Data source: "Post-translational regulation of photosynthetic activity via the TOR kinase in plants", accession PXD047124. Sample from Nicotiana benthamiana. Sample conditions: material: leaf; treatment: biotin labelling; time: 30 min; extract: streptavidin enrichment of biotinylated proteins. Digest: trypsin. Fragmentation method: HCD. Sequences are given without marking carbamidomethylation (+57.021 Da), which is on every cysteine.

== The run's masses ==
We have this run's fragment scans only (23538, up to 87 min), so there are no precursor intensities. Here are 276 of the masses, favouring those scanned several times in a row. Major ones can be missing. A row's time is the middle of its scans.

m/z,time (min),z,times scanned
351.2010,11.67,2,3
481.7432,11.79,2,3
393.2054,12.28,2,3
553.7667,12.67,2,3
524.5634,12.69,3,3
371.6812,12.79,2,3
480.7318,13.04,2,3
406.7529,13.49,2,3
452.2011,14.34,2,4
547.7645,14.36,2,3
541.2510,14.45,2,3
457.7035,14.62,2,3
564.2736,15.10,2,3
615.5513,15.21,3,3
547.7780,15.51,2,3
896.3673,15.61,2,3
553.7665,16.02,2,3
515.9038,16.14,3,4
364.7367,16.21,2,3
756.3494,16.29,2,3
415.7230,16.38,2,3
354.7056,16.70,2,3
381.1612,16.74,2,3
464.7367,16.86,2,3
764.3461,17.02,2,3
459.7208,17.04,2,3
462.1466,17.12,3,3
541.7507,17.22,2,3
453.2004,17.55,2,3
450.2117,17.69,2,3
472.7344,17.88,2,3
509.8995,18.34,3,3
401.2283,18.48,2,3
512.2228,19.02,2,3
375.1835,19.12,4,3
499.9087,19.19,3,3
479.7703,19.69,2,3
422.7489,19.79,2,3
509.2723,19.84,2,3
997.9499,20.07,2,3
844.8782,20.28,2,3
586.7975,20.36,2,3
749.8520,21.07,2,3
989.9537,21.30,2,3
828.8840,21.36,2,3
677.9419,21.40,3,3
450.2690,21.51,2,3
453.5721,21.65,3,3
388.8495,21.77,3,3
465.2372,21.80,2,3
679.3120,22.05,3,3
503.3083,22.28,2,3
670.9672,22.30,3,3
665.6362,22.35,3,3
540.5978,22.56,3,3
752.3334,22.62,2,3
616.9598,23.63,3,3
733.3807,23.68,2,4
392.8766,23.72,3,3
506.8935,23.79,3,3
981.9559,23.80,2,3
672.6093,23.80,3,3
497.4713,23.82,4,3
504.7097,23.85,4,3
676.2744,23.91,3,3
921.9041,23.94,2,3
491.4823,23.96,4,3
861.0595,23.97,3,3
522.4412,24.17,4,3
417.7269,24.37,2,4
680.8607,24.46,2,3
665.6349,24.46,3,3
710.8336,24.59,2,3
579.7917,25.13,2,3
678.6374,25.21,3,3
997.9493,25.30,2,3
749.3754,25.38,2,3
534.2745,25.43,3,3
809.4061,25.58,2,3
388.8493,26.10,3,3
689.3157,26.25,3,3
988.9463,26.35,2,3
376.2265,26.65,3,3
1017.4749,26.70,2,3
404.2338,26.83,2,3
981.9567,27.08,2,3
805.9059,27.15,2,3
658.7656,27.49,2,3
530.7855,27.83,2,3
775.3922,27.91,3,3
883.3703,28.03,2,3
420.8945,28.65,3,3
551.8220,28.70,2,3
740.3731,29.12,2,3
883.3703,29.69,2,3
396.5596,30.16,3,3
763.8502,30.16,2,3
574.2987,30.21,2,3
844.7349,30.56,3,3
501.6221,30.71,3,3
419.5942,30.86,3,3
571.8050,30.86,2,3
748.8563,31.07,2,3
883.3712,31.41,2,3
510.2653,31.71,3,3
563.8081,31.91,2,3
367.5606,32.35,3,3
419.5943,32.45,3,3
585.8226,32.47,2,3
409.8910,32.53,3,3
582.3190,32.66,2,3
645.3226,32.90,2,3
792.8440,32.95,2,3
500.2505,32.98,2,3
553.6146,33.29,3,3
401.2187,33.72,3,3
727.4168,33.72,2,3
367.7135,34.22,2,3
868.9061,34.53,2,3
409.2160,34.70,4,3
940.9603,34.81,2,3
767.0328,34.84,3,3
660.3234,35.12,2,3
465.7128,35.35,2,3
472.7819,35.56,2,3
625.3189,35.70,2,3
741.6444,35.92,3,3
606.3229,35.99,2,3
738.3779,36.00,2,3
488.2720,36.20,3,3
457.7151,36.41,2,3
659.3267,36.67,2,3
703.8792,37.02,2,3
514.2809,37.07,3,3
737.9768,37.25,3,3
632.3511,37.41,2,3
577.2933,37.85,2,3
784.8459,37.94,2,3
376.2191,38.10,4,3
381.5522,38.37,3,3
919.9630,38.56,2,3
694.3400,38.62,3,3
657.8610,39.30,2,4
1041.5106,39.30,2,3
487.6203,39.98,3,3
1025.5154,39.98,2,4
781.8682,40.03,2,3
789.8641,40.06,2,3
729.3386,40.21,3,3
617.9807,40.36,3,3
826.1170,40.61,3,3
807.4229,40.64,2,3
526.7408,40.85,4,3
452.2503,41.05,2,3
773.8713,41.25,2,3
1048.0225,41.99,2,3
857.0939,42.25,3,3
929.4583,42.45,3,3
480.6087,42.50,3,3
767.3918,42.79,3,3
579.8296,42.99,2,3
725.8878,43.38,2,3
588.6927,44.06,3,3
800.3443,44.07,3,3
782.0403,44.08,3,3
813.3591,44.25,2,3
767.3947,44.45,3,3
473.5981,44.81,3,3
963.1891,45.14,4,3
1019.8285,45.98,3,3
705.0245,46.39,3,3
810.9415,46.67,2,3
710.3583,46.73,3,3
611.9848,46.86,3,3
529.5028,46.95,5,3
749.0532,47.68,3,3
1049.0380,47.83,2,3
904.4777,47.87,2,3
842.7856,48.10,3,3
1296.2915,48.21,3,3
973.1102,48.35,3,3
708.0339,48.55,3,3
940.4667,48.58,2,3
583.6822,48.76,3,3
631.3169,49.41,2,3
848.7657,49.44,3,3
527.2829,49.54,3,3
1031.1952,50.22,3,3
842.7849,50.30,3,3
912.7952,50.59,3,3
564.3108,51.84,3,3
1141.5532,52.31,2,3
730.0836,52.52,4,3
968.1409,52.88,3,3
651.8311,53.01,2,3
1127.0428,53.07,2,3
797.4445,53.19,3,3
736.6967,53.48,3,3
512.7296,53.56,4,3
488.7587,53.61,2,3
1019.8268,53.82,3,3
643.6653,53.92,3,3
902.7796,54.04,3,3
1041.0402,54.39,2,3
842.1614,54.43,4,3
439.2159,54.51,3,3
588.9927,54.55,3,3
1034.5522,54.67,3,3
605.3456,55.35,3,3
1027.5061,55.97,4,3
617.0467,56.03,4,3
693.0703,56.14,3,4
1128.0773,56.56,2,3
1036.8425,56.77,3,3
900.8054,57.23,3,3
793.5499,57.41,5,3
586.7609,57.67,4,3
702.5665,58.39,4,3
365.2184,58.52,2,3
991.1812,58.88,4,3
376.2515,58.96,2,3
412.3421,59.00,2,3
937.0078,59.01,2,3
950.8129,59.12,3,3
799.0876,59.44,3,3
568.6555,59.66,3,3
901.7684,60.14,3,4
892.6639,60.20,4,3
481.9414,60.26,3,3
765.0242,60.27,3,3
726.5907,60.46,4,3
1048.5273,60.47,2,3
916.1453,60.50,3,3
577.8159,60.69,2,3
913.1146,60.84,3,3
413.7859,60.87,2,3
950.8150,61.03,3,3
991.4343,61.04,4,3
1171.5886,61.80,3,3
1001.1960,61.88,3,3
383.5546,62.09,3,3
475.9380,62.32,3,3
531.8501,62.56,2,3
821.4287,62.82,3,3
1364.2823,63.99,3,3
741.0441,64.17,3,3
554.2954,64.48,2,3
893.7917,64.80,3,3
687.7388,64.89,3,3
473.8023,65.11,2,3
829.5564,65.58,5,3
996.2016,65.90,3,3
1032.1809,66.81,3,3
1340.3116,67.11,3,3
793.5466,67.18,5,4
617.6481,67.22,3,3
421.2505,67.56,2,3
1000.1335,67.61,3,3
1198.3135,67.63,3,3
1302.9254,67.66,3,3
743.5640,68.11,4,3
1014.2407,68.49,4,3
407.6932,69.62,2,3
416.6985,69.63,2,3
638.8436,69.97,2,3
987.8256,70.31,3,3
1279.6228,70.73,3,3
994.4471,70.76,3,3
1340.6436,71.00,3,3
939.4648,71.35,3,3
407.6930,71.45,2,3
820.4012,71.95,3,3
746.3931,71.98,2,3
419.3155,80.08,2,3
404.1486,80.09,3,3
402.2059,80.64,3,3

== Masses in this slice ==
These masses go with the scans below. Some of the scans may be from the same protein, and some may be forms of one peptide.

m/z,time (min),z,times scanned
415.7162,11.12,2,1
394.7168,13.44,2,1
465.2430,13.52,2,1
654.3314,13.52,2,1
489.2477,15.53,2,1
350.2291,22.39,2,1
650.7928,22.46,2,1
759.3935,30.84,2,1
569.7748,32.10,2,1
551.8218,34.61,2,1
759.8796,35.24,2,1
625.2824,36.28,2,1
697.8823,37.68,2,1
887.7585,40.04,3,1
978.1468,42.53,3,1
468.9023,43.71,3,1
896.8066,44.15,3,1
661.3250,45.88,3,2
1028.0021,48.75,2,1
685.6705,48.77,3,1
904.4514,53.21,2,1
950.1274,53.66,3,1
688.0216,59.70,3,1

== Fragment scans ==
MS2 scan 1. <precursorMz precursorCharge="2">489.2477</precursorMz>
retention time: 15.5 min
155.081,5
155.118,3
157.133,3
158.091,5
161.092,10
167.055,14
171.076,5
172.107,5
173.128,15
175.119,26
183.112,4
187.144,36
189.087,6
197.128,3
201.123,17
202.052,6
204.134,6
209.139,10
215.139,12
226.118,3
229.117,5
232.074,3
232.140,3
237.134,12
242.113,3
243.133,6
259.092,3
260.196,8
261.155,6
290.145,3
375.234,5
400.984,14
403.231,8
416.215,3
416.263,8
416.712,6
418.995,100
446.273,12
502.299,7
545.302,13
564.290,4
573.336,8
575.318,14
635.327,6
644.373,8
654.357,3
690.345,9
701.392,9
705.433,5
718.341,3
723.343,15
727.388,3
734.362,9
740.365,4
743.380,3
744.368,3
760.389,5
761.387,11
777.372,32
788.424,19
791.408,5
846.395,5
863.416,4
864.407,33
Leading candidate: LSSDEASLR - firm, 99%
Protein: Exportin-1-like isoform X1 (LOC104216061, A0A1U7VDA9, Nicotiana sylvestris)
Peak labels: y1 at 175.119, y3 at 375.234, y4 at 446.273, y5 at 575.318, y6 at 690.345, y7 at 777.372, y8 at 864.407, b2 at 201.123, y1-NH3 at 158.091, y8-H2O at 846.395, b2-H2O at 183.112, a2 at 173.128
Another precursor seems to contribute: TSSGVEGIAR, 2+, precursor 488.76. Ions: b2 at 189.087, y4 at 416.263, y5 at 545.302, y6 at 644.373, y7 at 701.392, y8 at 788.424

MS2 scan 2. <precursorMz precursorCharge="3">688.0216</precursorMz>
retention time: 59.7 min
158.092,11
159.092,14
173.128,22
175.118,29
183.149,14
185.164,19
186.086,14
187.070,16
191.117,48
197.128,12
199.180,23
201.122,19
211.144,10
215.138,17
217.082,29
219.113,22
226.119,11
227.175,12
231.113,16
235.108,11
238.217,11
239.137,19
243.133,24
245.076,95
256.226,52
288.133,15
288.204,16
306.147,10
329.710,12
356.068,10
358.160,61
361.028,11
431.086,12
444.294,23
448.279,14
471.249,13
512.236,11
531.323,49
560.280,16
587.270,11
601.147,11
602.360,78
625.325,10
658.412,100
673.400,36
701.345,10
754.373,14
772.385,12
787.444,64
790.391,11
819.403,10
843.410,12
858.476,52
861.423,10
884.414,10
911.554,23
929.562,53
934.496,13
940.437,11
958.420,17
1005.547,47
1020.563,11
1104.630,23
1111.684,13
Leading candidate: DELLETAGEVFANAASGVLR - firm, 99%
Protein: Probable quinone oxidoreductase (LOC104218370, A0A1U7VXP2, Nicotiana sylvestris)
Peak labels: y1 at 175.118, y2 at 288.204, y4 at 444.294, y5 at 531.323, y6 at 602.360, y7 at 673.400, y8 at 787.444, y9 at 858.476, y10 at 1005.547, y11 at 1104.630, b2 at 245.076, b3 at 358.160, b4 at 471.249, b6 at 701.345, b7 at 772.385, b9 at 958.420, y1-NH3 at 158.092, b7-H2O at 754.373, b9-H2O at 940.437, a2 at 217.082, int AN at 186.086, int GE at 187.070, int FA-CO at 191.117, int LL-CO at 199.180, int EL-CO at 215.138, int FA at 219.113, int LL at 227.175, int EL at 243.133

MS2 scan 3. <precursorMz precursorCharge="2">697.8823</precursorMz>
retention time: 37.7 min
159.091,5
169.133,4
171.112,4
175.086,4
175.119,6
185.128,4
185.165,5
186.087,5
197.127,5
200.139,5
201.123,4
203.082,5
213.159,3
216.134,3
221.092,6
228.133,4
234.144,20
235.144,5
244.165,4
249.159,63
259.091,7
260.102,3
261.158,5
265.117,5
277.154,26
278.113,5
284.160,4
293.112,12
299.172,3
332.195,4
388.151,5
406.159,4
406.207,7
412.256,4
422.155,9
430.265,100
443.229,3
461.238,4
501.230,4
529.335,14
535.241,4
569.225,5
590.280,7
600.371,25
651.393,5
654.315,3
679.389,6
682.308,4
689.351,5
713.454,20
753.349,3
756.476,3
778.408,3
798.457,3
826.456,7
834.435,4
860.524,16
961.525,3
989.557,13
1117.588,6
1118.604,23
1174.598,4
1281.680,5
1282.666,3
Leading candidate: IYEEFLAVPVSK - firm, 99%
Protein: proline--tRNA ligase (LOC104226125, A0A1U7WCD8, Nicotiana sylvestris)
Peak labels: y2 at 234.144, y4 at 430.265, y5 at 529.335, y6 at 600.371, y7 at 713.454, y8 at 860.524, y9 at 989.557, y10 at 1118.604, y11 at 1281.680, b2 at 277.154, b4 at 535.241, b5 at 682.308, y2-H2O at 216.134, y4-H2O at 412.256, a2 at 249.159, a5 at 654.315, int VP-CO at 169.133, int AV at 171.112, int LA at 185.128, int VP at 197.127, int EE at 259.091, int FL at 261.158, int YE-CO at 265.117, int PVS at 284.160, int YE at 293.112, int FLA at 332.195, int EEF-H2O at 388.151, int EEF at 406.159, int YEE at 422.155, int EFLA at 461.238, int YEEF at 569.225

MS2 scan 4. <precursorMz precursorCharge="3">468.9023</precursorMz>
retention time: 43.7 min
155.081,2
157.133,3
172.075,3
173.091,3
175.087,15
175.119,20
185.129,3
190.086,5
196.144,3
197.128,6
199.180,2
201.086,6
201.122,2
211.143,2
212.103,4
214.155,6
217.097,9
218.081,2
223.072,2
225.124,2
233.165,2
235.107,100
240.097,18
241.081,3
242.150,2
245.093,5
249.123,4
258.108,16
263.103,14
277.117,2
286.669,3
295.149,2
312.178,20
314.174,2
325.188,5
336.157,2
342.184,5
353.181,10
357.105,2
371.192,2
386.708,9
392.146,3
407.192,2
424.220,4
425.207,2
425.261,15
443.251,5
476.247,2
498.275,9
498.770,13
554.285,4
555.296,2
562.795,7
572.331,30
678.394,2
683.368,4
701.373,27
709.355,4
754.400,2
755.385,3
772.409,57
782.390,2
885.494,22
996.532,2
Leading candidate: DFEQIAEFLHR - firm, 99%
Protein: Serine hydroxymethyltransferase (LOC107800464, A0A1S4ARC4, Nicotiana tabacum)
Peak labels: y1 at 175.119, y2 at 312.178, y3 at 425.261, y4 at 572.331, y4++ at 286.669, y5 at 701.373, y6 at 772.409, y6++ at 386.708, y7 at 885.494, y7++ at 443.251, b2 at 263.103, b3 at 392.146, y2-NH3 at 295.149, y5-H2O at 683.368, y5-H2O++ at 342.184, y6-H2O at 754.400, y6-NH3 at 755.385, y8-NH3 at 996.532, y8-H2O++ at 498.275, y8-NH3++ at 498.770, y9-H2O++ at 562.795, b2-H2O at 245.093, a2 at 235.107, int IA-CO at 157.133, int AE-CO at 173.091, int IA at 185.129, int AE at 201.086, int QI-CO at 214.155, int EQ-H2O at 240.097, int QI at 242.150, int FE-CO at 249.123, int EQ at 258.108, int FE at 277.117, int EQI-H2O at 353.181, int EQI at 371.192

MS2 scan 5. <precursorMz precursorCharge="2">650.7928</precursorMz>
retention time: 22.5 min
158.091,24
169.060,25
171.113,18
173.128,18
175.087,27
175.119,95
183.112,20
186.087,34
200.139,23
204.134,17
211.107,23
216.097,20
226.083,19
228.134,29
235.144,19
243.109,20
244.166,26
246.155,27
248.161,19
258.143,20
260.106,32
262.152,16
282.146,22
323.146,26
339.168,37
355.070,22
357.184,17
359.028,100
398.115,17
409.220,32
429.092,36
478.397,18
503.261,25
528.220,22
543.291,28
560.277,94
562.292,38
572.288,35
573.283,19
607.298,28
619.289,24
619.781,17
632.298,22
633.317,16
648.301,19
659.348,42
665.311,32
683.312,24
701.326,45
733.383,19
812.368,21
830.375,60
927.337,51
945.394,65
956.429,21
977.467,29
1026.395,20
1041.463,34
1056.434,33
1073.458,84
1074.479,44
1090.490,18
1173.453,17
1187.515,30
Leading candidate: INQDEEYSFR - firm, 99%
Protein: Uncharacterized membrane protein At1g16860-like (LOC104249280, A0A1U7YPS0, Nicotiana sylvestris)
Peak labels: y1 at 175.119, y3 at 409.220, y4 at 572.288, y5 at 701.326, y6 at 830.375, y7 at 945.394, y8 at 1073.458, y9 at 1187.515, b2 at 228.134, y1-NH3 at 158.091, y5-H2O at 683.312, y6-H2O at 812.368, y8-NH3 at 1056.434, y8-H2O++ at 528.220, b2-NH3 at 211.107, b3-NH3 at 339.168, a2 at 200.139

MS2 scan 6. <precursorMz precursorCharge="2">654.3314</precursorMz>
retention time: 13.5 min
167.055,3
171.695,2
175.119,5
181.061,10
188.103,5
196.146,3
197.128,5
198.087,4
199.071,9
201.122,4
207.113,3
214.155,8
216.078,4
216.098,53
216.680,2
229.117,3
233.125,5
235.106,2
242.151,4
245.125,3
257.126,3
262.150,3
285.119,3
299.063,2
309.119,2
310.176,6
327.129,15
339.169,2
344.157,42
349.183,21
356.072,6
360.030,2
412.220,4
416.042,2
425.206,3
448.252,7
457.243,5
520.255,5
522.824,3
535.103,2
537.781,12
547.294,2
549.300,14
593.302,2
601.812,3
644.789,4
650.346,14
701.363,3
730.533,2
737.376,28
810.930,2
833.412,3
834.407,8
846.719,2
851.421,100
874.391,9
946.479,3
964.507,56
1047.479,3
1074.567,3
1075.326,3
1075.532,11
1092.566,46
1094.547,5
Leading candidate: SQQINSTTVSSR - firm, 99%
Protein: LOW QUALITY PROTEIN: coatomer subunit beta-1 (LOC107763805, A0AC58T7T1, Nicotiana tabacum)
Peak labels: y1 at 175.119, y2 at 262.150, y3 at 349.183, y4 at 448.252, y5 at 549.300, y6 at 650.346, y7 at 737.376, y8 at 851.421, y9 at 964.507, y10 at 1092.566, b2 at 216.098, b3 at 344.157, b4 at 457.243, y2-NH3 at 245.125, y8-H2O at 833.412, y10-NH3 at 1075.532, y10-H2O++ at 537.781, y11-H2O++ at 601.812, b2-H2O at 198.087, b2-NH3 at 199.071, b3-NH3 at 327.129, a2 at 188.103, int TV at 201.122, int QI-CO at 214.155, int QI at 242.151, int QQ at 257.126

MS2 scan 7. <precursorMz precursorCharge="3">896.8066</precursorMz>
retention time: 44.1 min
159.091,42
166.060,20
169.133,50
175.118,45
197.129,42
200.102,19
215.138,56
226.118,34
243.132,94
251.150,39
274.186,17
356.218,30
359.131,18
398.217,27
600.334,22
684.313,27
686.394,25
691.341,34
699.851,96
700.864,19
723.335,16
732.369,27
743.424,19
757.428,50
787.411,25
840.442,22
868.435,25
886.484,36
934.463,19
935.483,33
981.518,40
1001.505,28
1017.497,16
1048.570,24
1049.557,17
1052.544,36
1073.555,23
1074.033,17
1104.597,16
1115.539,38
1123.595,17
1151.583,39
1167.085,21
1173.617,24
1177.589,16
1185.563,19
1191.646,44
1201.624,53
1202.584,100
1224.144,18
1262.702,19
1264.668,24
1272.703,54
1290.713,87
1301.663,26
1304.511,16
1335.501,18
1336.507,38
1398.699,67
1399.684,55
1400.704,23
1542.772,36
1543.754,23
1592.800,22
Leading candidate: LEIIGNLVHDSVPVSNDEANNAIVR - firm, 99%
Protein: serine--tRNA ligase (LOC104233086, A0A1U7WXP3, Nicotiana sylvestris)
Peak labels: y1 at 175.118, y2 at 274.186, y6 at 686.394, y7 at 757.428, y8 at 886.484, y9 at 1001.505, y10 at 1115.539, y11 at 1202.584, y12 at 1301.663, y13 at 1398.699, y13++ at 699.851, y22++ at 1167.085, b2 at 243.132, b3 at 356.218, b10 at 1104.597, b11 at 1191.646, b12 at 1290.713, b22++ at 1151.583, y11-NH3 at 1185.563, y13-NH3++ at 691.341, b11-H2O at 1173.617, b12-H2O at 1272.703, a2 at 215.138, a12 at 1262.702, int VP-CO at 169.133, int VP at 197.129

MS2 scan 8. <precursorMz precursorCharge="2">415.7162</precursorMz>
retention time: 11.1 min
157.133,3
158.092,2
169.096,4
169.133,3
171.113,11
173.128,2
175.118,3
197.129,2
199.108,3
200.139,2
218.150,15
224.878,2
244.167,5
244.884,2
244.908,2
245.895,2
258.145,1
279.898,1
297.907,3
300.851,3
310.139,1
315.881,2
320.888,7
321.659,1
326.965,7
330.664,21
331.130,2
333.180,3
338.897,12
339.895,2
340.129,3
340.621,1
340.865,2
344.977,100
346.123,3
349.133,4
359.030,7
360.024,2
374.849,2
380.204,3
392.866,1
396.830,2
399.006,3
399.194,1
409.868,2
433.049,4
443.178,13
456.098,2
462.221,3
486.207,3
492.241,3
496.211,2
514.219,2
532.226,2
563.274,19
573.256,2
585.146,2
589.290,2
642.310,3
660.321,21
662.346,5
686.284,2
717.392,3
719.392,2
Leading candidate: AVPTEDAK - firm, 99%
Protein: Ras-related protein Rab11C (RAB11C, Q40520, Nicotiana tabacum) (or a close relative)
Peak labels: y2 at 218.150, y3 at 333.180, y4 at 462.221, y5 at 563.274, y6 at 660.321, y6++ at 330.664, b2 at 171.113, y2-H2O at 200.139, y6-H2O at 642.310, y6-H2O++ at 321.659, int TED at 346.123, int PTED at 443.178, int PTEDA at 514.219

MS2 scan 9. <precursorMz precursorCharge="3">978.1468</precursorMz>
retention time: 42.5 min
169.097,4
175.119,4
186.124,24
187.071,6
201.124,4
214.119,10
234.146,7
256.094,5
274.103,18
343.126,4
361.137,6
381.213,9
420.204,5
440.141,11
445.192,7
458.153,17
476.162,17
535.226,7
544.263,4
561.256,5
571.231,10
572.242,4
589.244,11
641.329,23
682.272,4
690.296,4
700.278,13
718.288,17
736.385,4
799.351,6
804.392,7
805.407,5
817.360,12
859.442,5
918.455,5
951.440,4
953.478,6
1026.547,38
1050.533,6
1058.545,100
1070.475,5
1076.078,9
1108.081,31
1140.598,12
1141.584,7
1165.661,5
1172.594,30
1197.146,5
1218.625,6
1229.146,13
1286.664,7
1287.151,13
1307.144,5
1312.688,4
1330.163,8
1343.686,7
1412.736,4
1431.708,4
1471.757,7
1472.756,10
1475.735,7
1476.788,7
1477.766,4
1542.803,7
Leading candidate: SGESDLEVPIAIRPTSETVM[Oxidation]YPYFSK - good, 90%
Protein: proline--tRNA ligase (LOC104226125, A0A1U7WCD8, Nicotiana sylvestris)
Peak labels: y2 at 234.146, y3 at 381.213, y5 at 641.329, y6 at 804.392, y7 at 951.440, y16++ at 953.478, y18++ at 1058.545, y19++ at 1108.081, y20++ at 1172.594, y21++ at 1229.146, y22++ at 1286.664, y23++ at 1330.163, b3 at 274.103, b4 at 361.137, b5 at 476.162, b6 at 589.244, b7 at 718.288, b8 at 817.360, y18-CH4SO++ at 1026.547, y19-CH4SO++ at 1076.078, y20-CH4SO++ at 1140.598, y21-CH4SO++ at 1197.146, b3-H2O at 256.094, b4-H2O at 343.126, b5-H2O at 458.153, b6-H2O at 571.231, b7-H2O at 700.278, b8-H2O at 799.351, a6 at 561.256, a7 at 690.296, int GE at 187.071, int TV at 201.124, int ESDL at 445.192

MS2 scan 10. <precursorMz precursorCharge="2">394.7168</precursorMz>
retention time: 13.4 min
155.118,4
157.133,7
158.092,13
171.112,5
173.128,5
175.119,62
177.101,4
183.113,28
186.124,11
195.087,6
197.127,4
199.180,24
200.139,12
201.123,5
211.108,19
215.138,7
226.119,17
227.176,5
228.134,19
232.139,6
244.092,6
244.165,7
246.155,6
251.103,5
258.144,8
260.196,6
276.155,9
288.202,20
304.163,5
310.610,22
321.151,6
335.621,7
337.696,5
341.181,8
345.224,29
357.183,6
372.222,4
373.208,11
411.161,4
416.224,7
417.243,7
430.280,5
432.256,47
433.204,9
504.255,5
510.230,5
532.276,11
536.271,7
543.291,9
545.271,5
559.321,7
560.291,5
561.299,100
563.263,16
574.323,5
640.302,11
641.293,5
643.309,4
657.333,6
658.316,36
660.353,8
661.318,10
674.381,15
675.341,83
Leading candidate: LNESGIR - firm, 99%
Protein: proline--tRNA ligase (LOC104226125, A0A1U7WCD8, Nicotiana sylvestris)
Peak labels: y1 at 175.119, y2 at 288.202, y3 at 345.224, y4 at 432.256, y5 at 561.299, y6 at 675.341, b2 at 228.134, y1-NH3 at 158.092, y5-H2O at 543.291, y6-H2O at 657.333, y6-NH3 at 658.316, b2-NH3 at 211.108, a2 at 200.139, int GI at 171.112, int NE at 244.092, int SGI at 258.144

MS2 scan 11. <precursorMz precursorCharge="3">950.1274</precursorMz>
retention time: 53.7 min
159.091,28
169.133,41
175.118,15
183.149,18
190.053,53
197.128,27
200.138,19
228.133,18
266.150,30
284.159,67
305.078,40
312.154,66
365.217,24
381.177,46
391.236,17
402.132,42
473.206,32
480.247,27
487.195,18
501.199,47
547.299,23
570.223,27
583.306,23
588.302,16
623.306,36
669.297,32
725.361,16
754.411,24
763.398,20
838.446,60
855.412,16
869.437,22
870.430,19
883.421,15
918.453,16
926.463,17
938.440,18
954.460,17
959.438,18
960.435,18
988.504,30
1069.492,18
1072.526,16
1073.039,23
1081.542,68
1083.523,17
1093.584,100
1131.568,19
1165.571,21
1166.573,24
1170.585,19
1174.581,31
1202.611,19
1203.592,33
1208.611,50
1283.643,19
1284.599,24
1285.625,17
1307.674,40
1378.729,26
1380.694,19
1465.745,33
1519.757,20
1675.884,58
Leading candidate: [Acetyl]-M[Oxidation]DPVSVWGNEPLSAVDPEIHDLIEK - firm, 99%
Protein: Serine hydroxymethyltransferase (LOC107800464, A0A1S4ARC4, Nicotiana tabacum)
Peak labels: y6 at 754.411, y9 at 1093.584, y9++ at 547.299, y10 at 1208.611, y11 at 1307.674, y12 at 1378.729, y13 at 1465.745, y15 at 1675.884, y15++ at 838.446, y18++ at 988.504, y19++ at 1081.542, y21++ at 1174.581, b1 at 190.053, b2 at 305.078, b3 at 402.132, b4 at 501.199, y19-H2O++ at 1072.526, y19-NH3++ at 1073.039, y21-H2O++ at 1165.571, b5-H2O at 570.223, b6-CH4SO at 623.306, b6-H2O at 669.297, a4 at 473.206, int PV-CO at 169.133, int PV at 197.128, int PVS-H2O at 266.150, int PVS at 284.159, int DPV at 312.154, int WGNE at 487.195, int PLSAVD at 583.306, immonium W at 159.091

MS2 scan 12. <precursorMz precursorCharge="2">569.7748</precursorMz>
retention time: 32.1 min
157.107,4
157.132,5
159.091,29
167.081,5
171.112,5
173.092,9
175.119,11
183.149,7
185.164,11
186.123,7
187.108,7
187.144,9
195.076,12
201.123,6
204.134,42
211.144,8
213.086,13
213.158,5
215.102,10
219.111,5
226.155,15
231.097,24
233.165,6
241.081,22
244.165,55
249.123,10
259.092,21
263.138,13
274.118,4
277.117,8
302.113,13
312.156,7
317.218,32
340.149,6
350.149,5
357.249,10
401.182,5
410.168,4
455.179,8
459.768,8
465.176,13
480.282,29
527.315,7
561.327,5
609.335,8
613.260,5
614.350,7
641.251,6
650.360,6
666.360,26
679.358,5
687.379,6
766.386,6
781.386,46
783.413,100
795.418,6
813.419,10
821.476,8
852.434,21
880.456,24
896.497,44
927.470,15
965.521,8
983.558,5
Leading candidate: EEVDWYLGK - firm, 99%
Protein: 60S ribosomal protein L35a-3-like (LOC104217900, A0A1U7VEQ7, Nicotiana sylvestris)
Peak labels: y2 at 204.134, y3 at 317.218, y4 at 480.282, y5 at 666.360, y6 at 781.386, y7 at 880.456, b2 at 259.092, y2-H2O at 186.123, y2-NH3 at 187.108, b2-H2O at 241.081, b3-H2O at 340.149, b4-H2O at 455.179, b5-H2O at 641.251, a2 at 231.097, int VDW at 401.182, int DWY at 465.176, immonium W at 159.091

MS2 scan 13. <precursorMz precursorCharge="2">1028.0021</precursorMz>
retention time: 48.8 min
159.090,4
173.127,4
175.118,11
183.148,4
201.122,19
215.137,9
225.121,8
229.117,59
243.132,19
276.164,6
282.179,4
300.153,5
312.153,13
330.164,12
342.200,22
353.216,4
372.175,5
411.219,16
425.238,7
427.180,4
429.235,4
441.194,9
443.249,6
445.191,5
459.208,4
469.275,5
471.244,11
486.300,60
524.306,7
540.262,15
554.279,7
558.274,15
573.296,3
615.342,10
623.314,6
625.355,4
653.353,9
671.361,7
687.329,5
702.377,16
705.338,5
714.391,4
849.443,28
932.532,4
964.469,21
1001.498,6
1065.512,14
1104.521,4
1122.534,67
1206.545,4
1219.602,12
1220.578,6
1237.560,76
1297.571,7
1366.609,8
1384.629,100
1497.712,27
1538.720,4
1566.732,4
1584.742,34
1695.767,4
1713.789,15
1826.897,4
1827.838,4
Leading candidate: VEIESLFDGTDFSEPLTR - firm, 99%
Protein: a variant or close relative of Luminal-binding protein 5 (BIP5, Q03685, Nicotiana tabacum)
Peak labels: y1 at 175.118, y2 at 276.164, y4 at 486.300, y5 at 615.342, y6 at 702.377, y7 at 849.443, y8 at 964.469, y9 at 1065.512, y10 at 1122.534, y11 at 1237.560, y12 at 1384.629, y13 at 1497.712, y14 at 1584.742, y15 at 1713.789, b2 at 229.117, b3 at 342.200, b4 at 471.244, b5 at 558.274, b6 at 671.361, b11 at 1206.545, y4-NH3 at 469.275, y10-H2O at 1104.521, y12-H2O at 1366.609, y14-H2O at 1566.732, y15-H2O at 1695.767, b5-H2O at 540.262, a2 at 201.122, a4 at 443.249, int LT at 215.137, int EI-H2O at 225.121, int EI at 243.132, int IES-H2O at 312.153, int IES at 330.164, int EIE at 372.175, int EIES at 459.208

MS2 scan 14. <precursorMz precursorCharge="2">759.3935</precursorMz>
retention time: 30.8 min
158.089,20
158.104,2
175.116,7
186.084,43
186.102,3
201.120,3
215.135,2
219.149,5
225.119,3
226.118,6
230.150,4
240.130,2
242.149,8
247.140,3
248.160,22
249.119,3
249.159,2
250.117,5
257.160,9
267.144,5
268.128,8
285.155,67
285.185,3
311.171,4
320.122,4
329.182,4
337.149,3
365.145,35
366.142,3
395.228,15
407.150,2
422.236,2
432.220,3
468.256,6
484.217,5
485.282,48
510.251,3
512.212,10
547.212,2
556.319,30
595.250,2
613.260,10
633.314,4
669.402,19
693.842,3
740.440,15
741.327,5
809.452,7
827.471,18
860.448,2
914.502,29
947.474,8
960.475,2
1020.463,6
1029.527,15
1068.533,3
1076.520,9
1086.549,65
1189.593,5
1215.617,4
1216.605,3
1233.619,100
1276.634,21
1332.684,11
Leading candidate: NAVFGDSSALAPGGVR - good, 90%
Protein: Serine hydroxymethyltransferase (LOC107800464, A0A1S4ARC4, Nicotiana tabacum)
Peak labels: y1 at 175.116, y5 at 485.282, y6 at 556.319, y7 at 669.402, y8 at 740.440, y9 at 827.471, y10 at 914.502, y11 at 1029.527, y12 at 1086.549, y13 at 1233.619, y14 at 1332.684, b3 at 285.155, b4 at 432.220, y5-NH3 at 468.256, y12-H2O at 1068.533, y13-H2O at 1215.617, b3-H2O at 267.144, b3-NH3 at 268.128, a3 at 257.160, int APG at 226.118, int PGGV at 311.171, int FGD at 320.122

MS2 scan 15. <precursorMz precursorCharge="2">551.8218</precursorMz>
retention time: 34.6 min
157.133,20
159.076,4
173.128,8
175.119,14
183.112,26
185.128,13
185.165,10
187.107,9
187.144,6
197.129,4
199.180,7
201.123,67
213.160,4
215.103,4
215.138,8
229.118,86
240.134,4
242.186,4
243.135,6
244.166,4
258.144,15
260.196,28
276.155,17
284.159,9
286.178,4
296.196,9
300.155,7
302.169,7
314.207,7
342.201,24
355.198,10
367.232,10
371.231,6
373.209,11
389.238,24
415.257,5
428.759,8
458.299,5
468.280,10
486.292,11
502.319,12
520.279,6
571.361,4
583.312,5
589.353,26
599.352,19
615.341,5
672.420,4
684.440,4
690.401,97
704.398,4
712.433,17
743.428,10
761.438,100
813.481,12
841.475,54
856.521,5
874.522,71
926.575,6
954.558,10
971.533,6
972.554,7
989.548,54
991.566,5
Leading candidate: LDLATSLIEK - firm, 99%
Protein: Phosphoglycerate kinase (LOC104227335, A0A1U7WUE6, Nicotiana sylvestris)
Peak labels: y2 at 276.155, y3 at 389.238, y4 at 502.319, y5 at 589.353, y6 at 690.401, y7 at 761.438, y8 at 874.522, y9 at 989.548, b2 at 229.118, b3 at 342.201, y2-H2O at 258.144, y3-H2O at 371.231, y5-H2O++ at 286.178, y7-H2O at 743.428, y8-H2O++ at 428.759, y9-H2O at 971.533, b6-H2O at 583.312, a2 at 201.123, a3 at 314.207, int LA-CO at 157.133, int LA at 185.128, int IE-CO at 215.138, int IE at 243.135, int TSL-H2O at 284.159, int DLA at 300.155, int TSL at 302.169, int LATS at 373.209, int TSLI at 415.257

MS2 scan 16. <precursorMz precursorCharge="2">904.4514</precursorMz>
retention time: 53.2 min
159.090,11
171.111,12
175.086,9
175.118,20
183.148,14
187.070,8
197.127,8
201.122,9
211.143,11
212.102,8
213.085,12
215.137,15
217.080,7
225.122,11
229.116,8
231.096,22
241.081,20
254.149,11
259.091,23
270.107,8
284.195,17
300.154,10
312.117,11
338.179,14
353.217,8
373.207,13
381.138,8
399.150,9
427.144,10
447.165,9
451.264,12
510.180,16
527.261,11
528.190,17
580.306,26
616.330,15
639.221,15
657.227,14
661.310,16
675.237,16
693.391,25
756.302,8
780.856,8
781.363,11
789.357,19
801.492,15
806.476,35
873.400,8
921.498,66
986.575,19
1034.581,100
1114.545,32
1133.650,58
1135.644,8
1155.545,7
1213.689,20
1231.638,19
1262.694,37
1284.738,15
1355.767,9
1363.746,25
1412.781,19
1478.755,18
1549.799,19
Leading candidate: EEADTEVLDILELYR - firm, 99%
Protein: proline--tRNA ligase (LOC104226125, A0A1U7WCD8, Nicotiana sylvestris)
Peak labels: y1 at 175.118, y2 at 338.179, y3 at 451.264, y4 at 580.306, y5 at 693.391, y6 at 806.476, y7 at 921.498, y8 at 1034.581, y9 at 1133.650, y10 at 1262.694, y11 at 1363.746, y12 at 1478.755, y13 at 1549.799, b2 at 259.091, b6 at 675.237, b2-H2O at 241.081, b3-H2O at 312.117, b4-H2O at 427.144, b5-H2O at 528.190, b6-H2O at 657.227, b7-H2O at 756.302, a2 at 231.096, int AD at 187.070, int EV-CO at 201.122, int DT at 217.080, int EV at 229.116
Another precursor seems to contribute: VAILGAAGGIGQPLSLLMK, 2+, precursor 905.04. Ions: b2 at 171.111, b3 at 284.195, y12 at 1213.689, y14 at 1355.767, y15 at 1412.781

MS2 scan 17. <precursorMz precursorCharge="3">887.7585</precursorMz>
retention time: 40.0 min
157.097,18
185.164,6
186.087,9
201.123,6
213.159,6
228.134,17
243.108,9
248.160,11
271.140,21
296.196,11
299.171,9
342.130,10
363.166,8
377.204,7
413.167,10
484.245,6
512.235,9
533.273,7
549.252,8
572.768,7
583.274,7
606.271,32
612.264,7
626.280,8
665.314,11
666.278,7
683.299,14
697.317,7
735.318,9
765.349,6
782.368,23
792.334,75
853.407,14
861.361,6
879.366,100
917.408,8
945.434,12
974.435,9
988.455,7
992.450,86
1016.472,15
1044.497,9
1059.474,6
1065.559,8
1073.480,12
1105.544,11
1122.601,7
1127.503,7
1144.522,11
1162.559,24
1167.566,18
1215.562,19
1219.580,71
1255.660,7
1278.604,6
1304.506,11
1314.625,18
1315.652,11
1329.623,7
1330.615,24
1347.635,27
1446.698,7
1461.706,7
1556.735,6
Leading candidate: GVNPDEAVAYGAAVQGGILSGEGGDETK - firm, 99%
Protein: Luminal-binding protein 5 (BIP5, Q03685, Nicotiana tabacum) (or a close relative)
Peak labels: y2 at 248.160, y3 at 377.204, y5 at 549.252, y6 at 606.271, y7 at 735.318, y8 at 792.334, y9 at 879.366, y10 at 992.450, y11 at 1105.544, y12 at 1162.559, y13 at 1219.580, y14 at 1347.635, y15 at 1446.698, b2 at 157.097, b3 at 271.140, b6 at 612.264, b7 at 683.299, b8 at 782.368, b9 at 853.407, b10 at 1016.472, b11 at 1073.480, b12 at 1144.522, b13 at 1215.562, b14 at 1314.625, b17 at 1556.735, y9-H2O at 861.361, y10-H2O at 974.435, y14-H2O at 1329.623, y14-NH3 at 1330.615, y14-H2O++ at 665.314, b7-NH3 at 666.278, b8-NH3 at 765.349, b12-NH3 at 1127.503, int QG at 186.087, int LS at 201.123, int VQ at 228.134, int QGG at 243.108, int AVQ at 299.171, int PDE at 342.130, int AYGA at 363.166, int PDEA at 413.167, int PDEAV at 512.235, int PDEAVA at 583.274

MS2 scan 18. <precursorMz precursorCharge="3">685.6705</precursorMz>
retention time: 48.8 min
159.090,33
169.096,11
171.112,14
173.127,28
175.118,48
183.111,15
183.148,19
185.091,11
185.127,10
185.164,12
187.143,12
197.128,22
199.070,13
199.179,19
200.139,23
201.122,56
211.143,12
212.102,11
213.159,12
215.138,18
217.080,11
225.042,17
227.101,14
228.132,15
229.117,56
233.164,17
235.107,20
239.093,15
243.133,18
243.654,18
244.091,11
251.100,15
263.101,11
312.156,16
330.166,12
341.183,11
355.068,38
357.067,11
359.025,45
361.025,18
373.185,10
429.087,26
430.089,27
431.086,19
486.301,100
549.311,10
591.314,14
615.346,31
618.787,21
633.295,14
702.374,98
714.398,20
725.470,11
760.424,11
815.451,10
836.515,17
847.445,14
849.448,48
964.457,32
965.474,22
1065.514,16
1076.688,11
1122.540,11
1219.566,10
The same neutral mass as scan 13, at another charge and at about the same time. Shared peaks include that scan's b2, y1, y4, y5, y6, y7, y9 and y10.
Leading candidate: VEIESLFDGTDFSEPLTR - firm, 99%
Protein: a variant or close relative of Luminal-binding protein 5 (BIP5, Q03685, Nicotiana tabacum)
Peak labels: y1 at 175.118, y4 at 486.301, y4++ at 243.654, y5 at 615.346, y6 at 702.374, y7 at 849.448, y9 at 1065.514, y10 at 1122.540, b2 at 229.117, a2 at 201.122, int IES-H2O at 312.156, int IES at 330.166

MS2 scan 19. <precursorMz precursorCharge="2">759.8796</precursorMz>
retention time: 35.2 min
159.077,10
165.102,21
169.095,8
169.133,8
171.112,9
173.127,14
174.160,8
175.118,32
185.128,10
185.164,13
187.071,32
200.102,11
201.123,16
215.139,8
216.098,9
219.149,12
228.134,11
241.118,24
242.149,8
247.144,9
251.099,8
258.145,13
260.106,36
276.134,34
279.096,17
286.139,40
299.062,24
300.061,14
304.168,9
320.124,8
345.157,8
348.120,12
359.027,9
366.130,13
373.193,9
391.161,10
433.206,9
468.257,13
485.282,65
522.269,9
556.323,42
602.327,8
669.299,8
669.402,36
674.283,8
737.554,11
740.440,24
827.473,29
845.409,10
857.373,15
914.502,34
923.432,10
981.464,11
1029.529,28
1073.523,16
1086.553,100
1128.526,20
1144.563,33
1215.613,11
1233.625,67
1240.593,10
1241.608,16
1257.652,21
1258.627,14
Against scan 14, this peptide measures about 0.97 Da heavier. The peaks in common include scan 14's y6, y7, y8, y9, y10, y11, y12 and y13.
Leading candidate: N[Deamidated]AVFGDSSALAPGGVR - firm, 98%
Protein: Serine hydroxymethyltransferase (LOC107800464, A0A1S4ARC4, Nicotiana tabacum)
Peak labels: y1 at 175.118, y5 at 485.282, y6 at 556.323, y7 at 669.402, y8 at 740.440, y9 at 827.473, y10 at 914.502, y11 at 1029.529, y12 at 1086.553, y13 at 1233.625, b2 at 187.071, b3 at 286.139, b4 at 433.206, y5-NH3 at 468.257, y13-H2O at 1215.613, a2 at 159.077, a3 at 258.145, int AP at 169.095, int AV at 171.112, int AL at 185.128, int VF-CO at 219.149, int VF at 247.144, int FGD at 320.124

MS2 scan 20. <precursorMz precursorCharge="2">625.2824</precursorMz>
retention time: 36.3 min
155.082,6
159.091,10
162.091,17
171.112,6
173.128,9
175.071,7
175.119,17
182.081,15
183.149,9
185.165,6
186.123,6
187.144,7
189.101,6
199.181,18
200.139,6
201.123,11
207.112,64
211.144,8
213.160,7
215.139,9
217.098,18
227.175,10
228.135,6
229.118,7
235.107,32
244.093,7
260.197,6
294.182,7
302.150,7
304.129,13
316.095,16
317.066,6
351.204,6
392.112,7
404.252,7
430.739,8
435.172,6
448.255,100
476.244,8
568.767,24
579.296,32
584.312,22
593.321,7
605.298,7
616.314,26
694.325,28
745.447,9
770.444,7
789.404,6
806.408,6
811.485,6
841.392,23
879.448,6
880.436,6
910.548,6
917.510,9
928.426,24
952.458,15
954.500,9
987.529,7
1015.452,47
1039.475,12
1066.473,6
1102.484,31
Leading candidate: FSSSFDMPGFK - firm, 99%
Protein: Serine hydroxymethyltransferase (LOC107800464, A0A1S4ARC4, Nicotiana tabacum)
Peak labels: y2 at 294.182, y3 at 351.204, y4 at 448.255, y5 at 579.296, y6 at 694.325, y7 at 841.392, y8 at 928.426, y9 at 1015.452, y10 at 1102.484, b2 at 235.107, b2-H2O at 217.098, b3-H2O at 304.129, a2 at 207.112, int PG at 155.082, int SS at 175.071, int PGF at 302.150

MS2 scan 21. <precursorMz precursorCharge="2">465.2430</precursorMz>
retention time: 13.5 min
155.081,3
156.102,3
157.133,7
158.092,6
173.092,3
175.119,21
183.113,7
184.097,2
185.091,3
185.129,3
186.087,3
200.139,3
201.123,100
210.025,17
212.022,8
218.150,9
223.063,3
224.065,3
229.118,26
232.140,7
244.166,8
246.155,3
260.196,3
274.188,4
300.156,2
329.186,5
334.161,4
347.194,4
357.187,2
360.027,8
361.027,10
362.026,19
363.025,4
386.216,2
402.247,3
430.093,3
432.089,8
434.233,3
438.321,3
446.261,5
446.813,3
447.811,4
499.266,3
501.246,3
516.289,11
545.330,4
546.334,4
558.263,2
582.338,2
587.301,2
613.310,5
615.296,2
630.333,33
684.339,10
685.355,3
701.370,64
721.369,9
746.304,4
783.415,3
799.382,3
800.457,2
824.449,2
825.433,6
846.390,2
Leading candidate: DLANNQVR - firm, 99%
Protein: proline--tRNA ligase (LOC104226125, A0A1U7WCD8, Nicotiana sylvestris)
Peak labels: y1 at 175.119, y2 at 274.188, y3 at 402.247, y4 at 516.289, y5 at 630.333, y6 at 701.370, b2 at 229.118, b3 at 300.156, y1-NH3 at 158.092, y4-NH3 at 499.266, y5-NH3 at 613.310, y6-NH3 at 684.339, a2 at 201.123, int LA-CO at 157.133, int LA at 185.129, int AN at 186.087

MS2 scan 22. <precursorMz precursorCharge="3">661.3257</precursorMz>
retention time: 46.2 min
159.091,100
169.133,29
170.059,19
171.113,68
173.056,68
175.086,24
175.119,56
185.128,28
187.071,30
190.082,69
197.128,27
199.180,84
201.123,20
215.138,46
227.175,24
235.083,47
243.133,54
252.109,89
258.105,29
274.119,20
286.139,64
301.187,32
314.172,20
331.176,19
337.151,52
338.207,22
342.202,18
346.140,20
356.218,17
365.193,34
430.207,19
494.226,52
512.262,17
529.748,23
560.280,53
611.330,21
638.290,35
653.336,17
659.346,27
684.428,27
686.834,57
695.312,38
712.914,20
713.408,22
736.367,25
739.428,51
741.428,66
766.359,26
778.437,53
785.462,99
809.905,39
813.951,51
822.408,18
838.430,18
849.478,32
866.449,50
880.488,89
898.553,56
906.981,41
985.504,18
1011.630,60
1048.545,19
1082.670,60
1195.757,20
Leading candidate: unidentified
A peptide near this m/z would explain some peaks: GLDAAMNDLALITGQRPVK, 3+, precursor 661.70. Ions: b2 at 171.113, b3 at 286.139, y7 at 785.462, y8 at 898.553, y9 at 1011.630, y10 at 1082.670, y11 at 1195.757

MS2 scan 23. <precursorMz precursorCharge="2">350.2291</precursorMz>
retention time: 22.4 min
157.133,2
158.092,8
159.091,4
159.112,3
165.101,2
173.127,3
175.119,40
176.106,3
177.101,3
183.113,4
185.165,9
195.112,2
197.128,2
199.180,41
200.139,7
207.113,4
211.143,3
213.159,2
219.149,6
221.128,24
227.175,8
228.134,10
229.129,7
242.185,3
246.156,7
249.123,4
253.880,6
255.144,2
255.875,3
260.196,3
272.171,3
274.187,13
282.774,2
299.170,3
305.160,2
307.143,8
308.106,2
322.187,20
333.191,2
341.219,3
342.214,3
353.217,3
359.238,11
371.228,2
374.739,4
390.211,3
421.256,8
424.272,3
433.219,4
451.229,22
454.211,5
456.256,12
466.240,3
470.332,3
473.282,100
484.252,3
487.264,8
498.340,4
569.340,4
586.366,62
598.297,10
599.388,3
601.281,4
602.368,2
Leading candidate: IIGGIAR - tentative, 50%; or LIGGIAR - tentative, 50%
Protein: Uncharacterized protein LOC104211704 (LOC104211704, A0A1U7VB97, Nicotiana sylvestris)
Peak labels (top candidate): y1 at 175.119, y2 at 246.156, y3 at 359.238, y5 at 473.282, y6 at 586.366, b2 at 227.175, b4 at 341.219, y1-NH3 at 158.092, y2-NH3 at 229.129, y3-NH3 at 342.214, y5-NH3 at 456.256, y6-NH3 at 569.340, a2 at 199.180, int IGG at 228.134, int GGIA at 299.170

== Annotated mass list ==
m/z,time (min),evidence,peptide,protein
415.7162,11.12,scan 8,AVPTEDAK,RAB11C (or a close relative)
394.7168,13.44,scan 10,LNESGIR,proline--tRNA ligase (A0A1U7WCD8)
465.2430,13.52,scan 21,DLANNQVR,proline--tRNA ligase (A0A1U7WCD8)
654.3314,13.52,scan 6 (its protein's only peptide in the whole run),SQQINSTTVSSR,LOW QUALITY PROTEIN: coatomer subunit beta-1 (A0AC58T7T1) (rests on one peptide)
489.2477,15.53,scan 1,LSSDEASLR,Exportin-1-like isoform X1 (A0A1U7VDA9)
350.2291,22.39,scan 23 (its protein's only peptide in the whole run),IIGGIAR (I or L uncertain),Uncharacterized protein LOC104211704 (A0A1U7VB97) (rests on one peptide)
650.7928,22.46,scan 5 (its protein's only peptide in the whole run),INQDEEYSFR,Uncharacterized membrane protein At1g16860-like (A0A1U7YPS0) (rests on one peptide)
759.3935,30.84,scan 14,NAVFGDSSALAPGGVR,Serine hydroxymethyltransferase (A0A1S4ARC4)
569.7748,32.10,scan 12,EEVDWYLGK,60S ribosomal protein L35a-3-like (A0A1U7VEQ7)
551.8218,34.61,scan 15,LDLATSLIEK,Phosphoglycerate kinase (A0A1U7WUE6)
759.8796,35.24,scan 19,N[Deamidated]AVFGDSSALAPGGVR,Serine hydroxymethyltransferase (A0A1S4ARC4)
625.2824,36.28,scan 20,FSSSFDMPGFK,Serine hydroxymethyltransferase (A0A1S4ARC4)
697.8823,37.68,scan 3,IYEEFLAVPVSK,proline--tRNA ligase (A0A1U7WCD8)
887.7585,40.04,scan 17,GVNPDEAVAYGAAVQGGILSGEGGDETK,BIP5 (or a close relative)
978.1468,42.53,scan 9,SGESDLEVPIAIRPTSETVM[Oxidation]YPYFSK,proline--tRNA ligase (A0A1U7WCD8)
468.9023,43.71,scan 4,DFEQIAEFLHR,Serine hydroxymethyltransferase (A0A1S4ARC4)
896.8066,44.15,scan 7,LEIIGNLVHDSVPVSNDEANNAIVR,serine--tRNA ligase (A0A1U7WXP3)
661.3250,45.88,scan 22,unlabelled,-
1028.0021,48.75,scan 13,VEIESLFDGTDFSEPLTR,a variant or close relative of BIP5
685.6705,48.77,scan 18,VEIESLFDGTDFSEPLTR,a variant or close relative of BIP5
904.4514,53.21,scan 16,EEADTEVLDILELYR,proline--tRNA ligase (A0A1U7WCD8)
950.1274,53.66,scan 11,[Acetyl]-M[Oxidation]DPVSVWGNEPLSAVDPEIHDLIEK,Serine hydroxymethyltransferase (A0A1S4ARC4)
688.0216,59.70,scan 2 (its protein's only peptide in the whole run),DELLETAGEVFANAASGVLR,Probable quinone oxidoreductase (A0A1U7VXP2) (rests on one peptide)

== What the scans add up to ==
- Scans 3, 9, 10, 16 and 21: 5 peptides of proline--tRNA ligase (LOC104226125, A0A1U7WCD8, Nicotiana sylvestris). These scans cover residues 127-152, 200-214, 216-227, 348-354 and 387-394 of its 517 residues.
- Scans 4, 11, 14, 19 and 20: 4 peptides of Serine hydroxymethyltransferase (LOC107800464, A0A1S4ARC4, Nicotiana tabacum). These scans cover residues 1-25, 374-389, 404-414 and 453-463 of its 471 residues.
- Scans 13, 17 and 18: 2 peptides of Luminal-binding protein 5 (BIP5, Q03685, Nicotiana tabacum) or of its close relatives.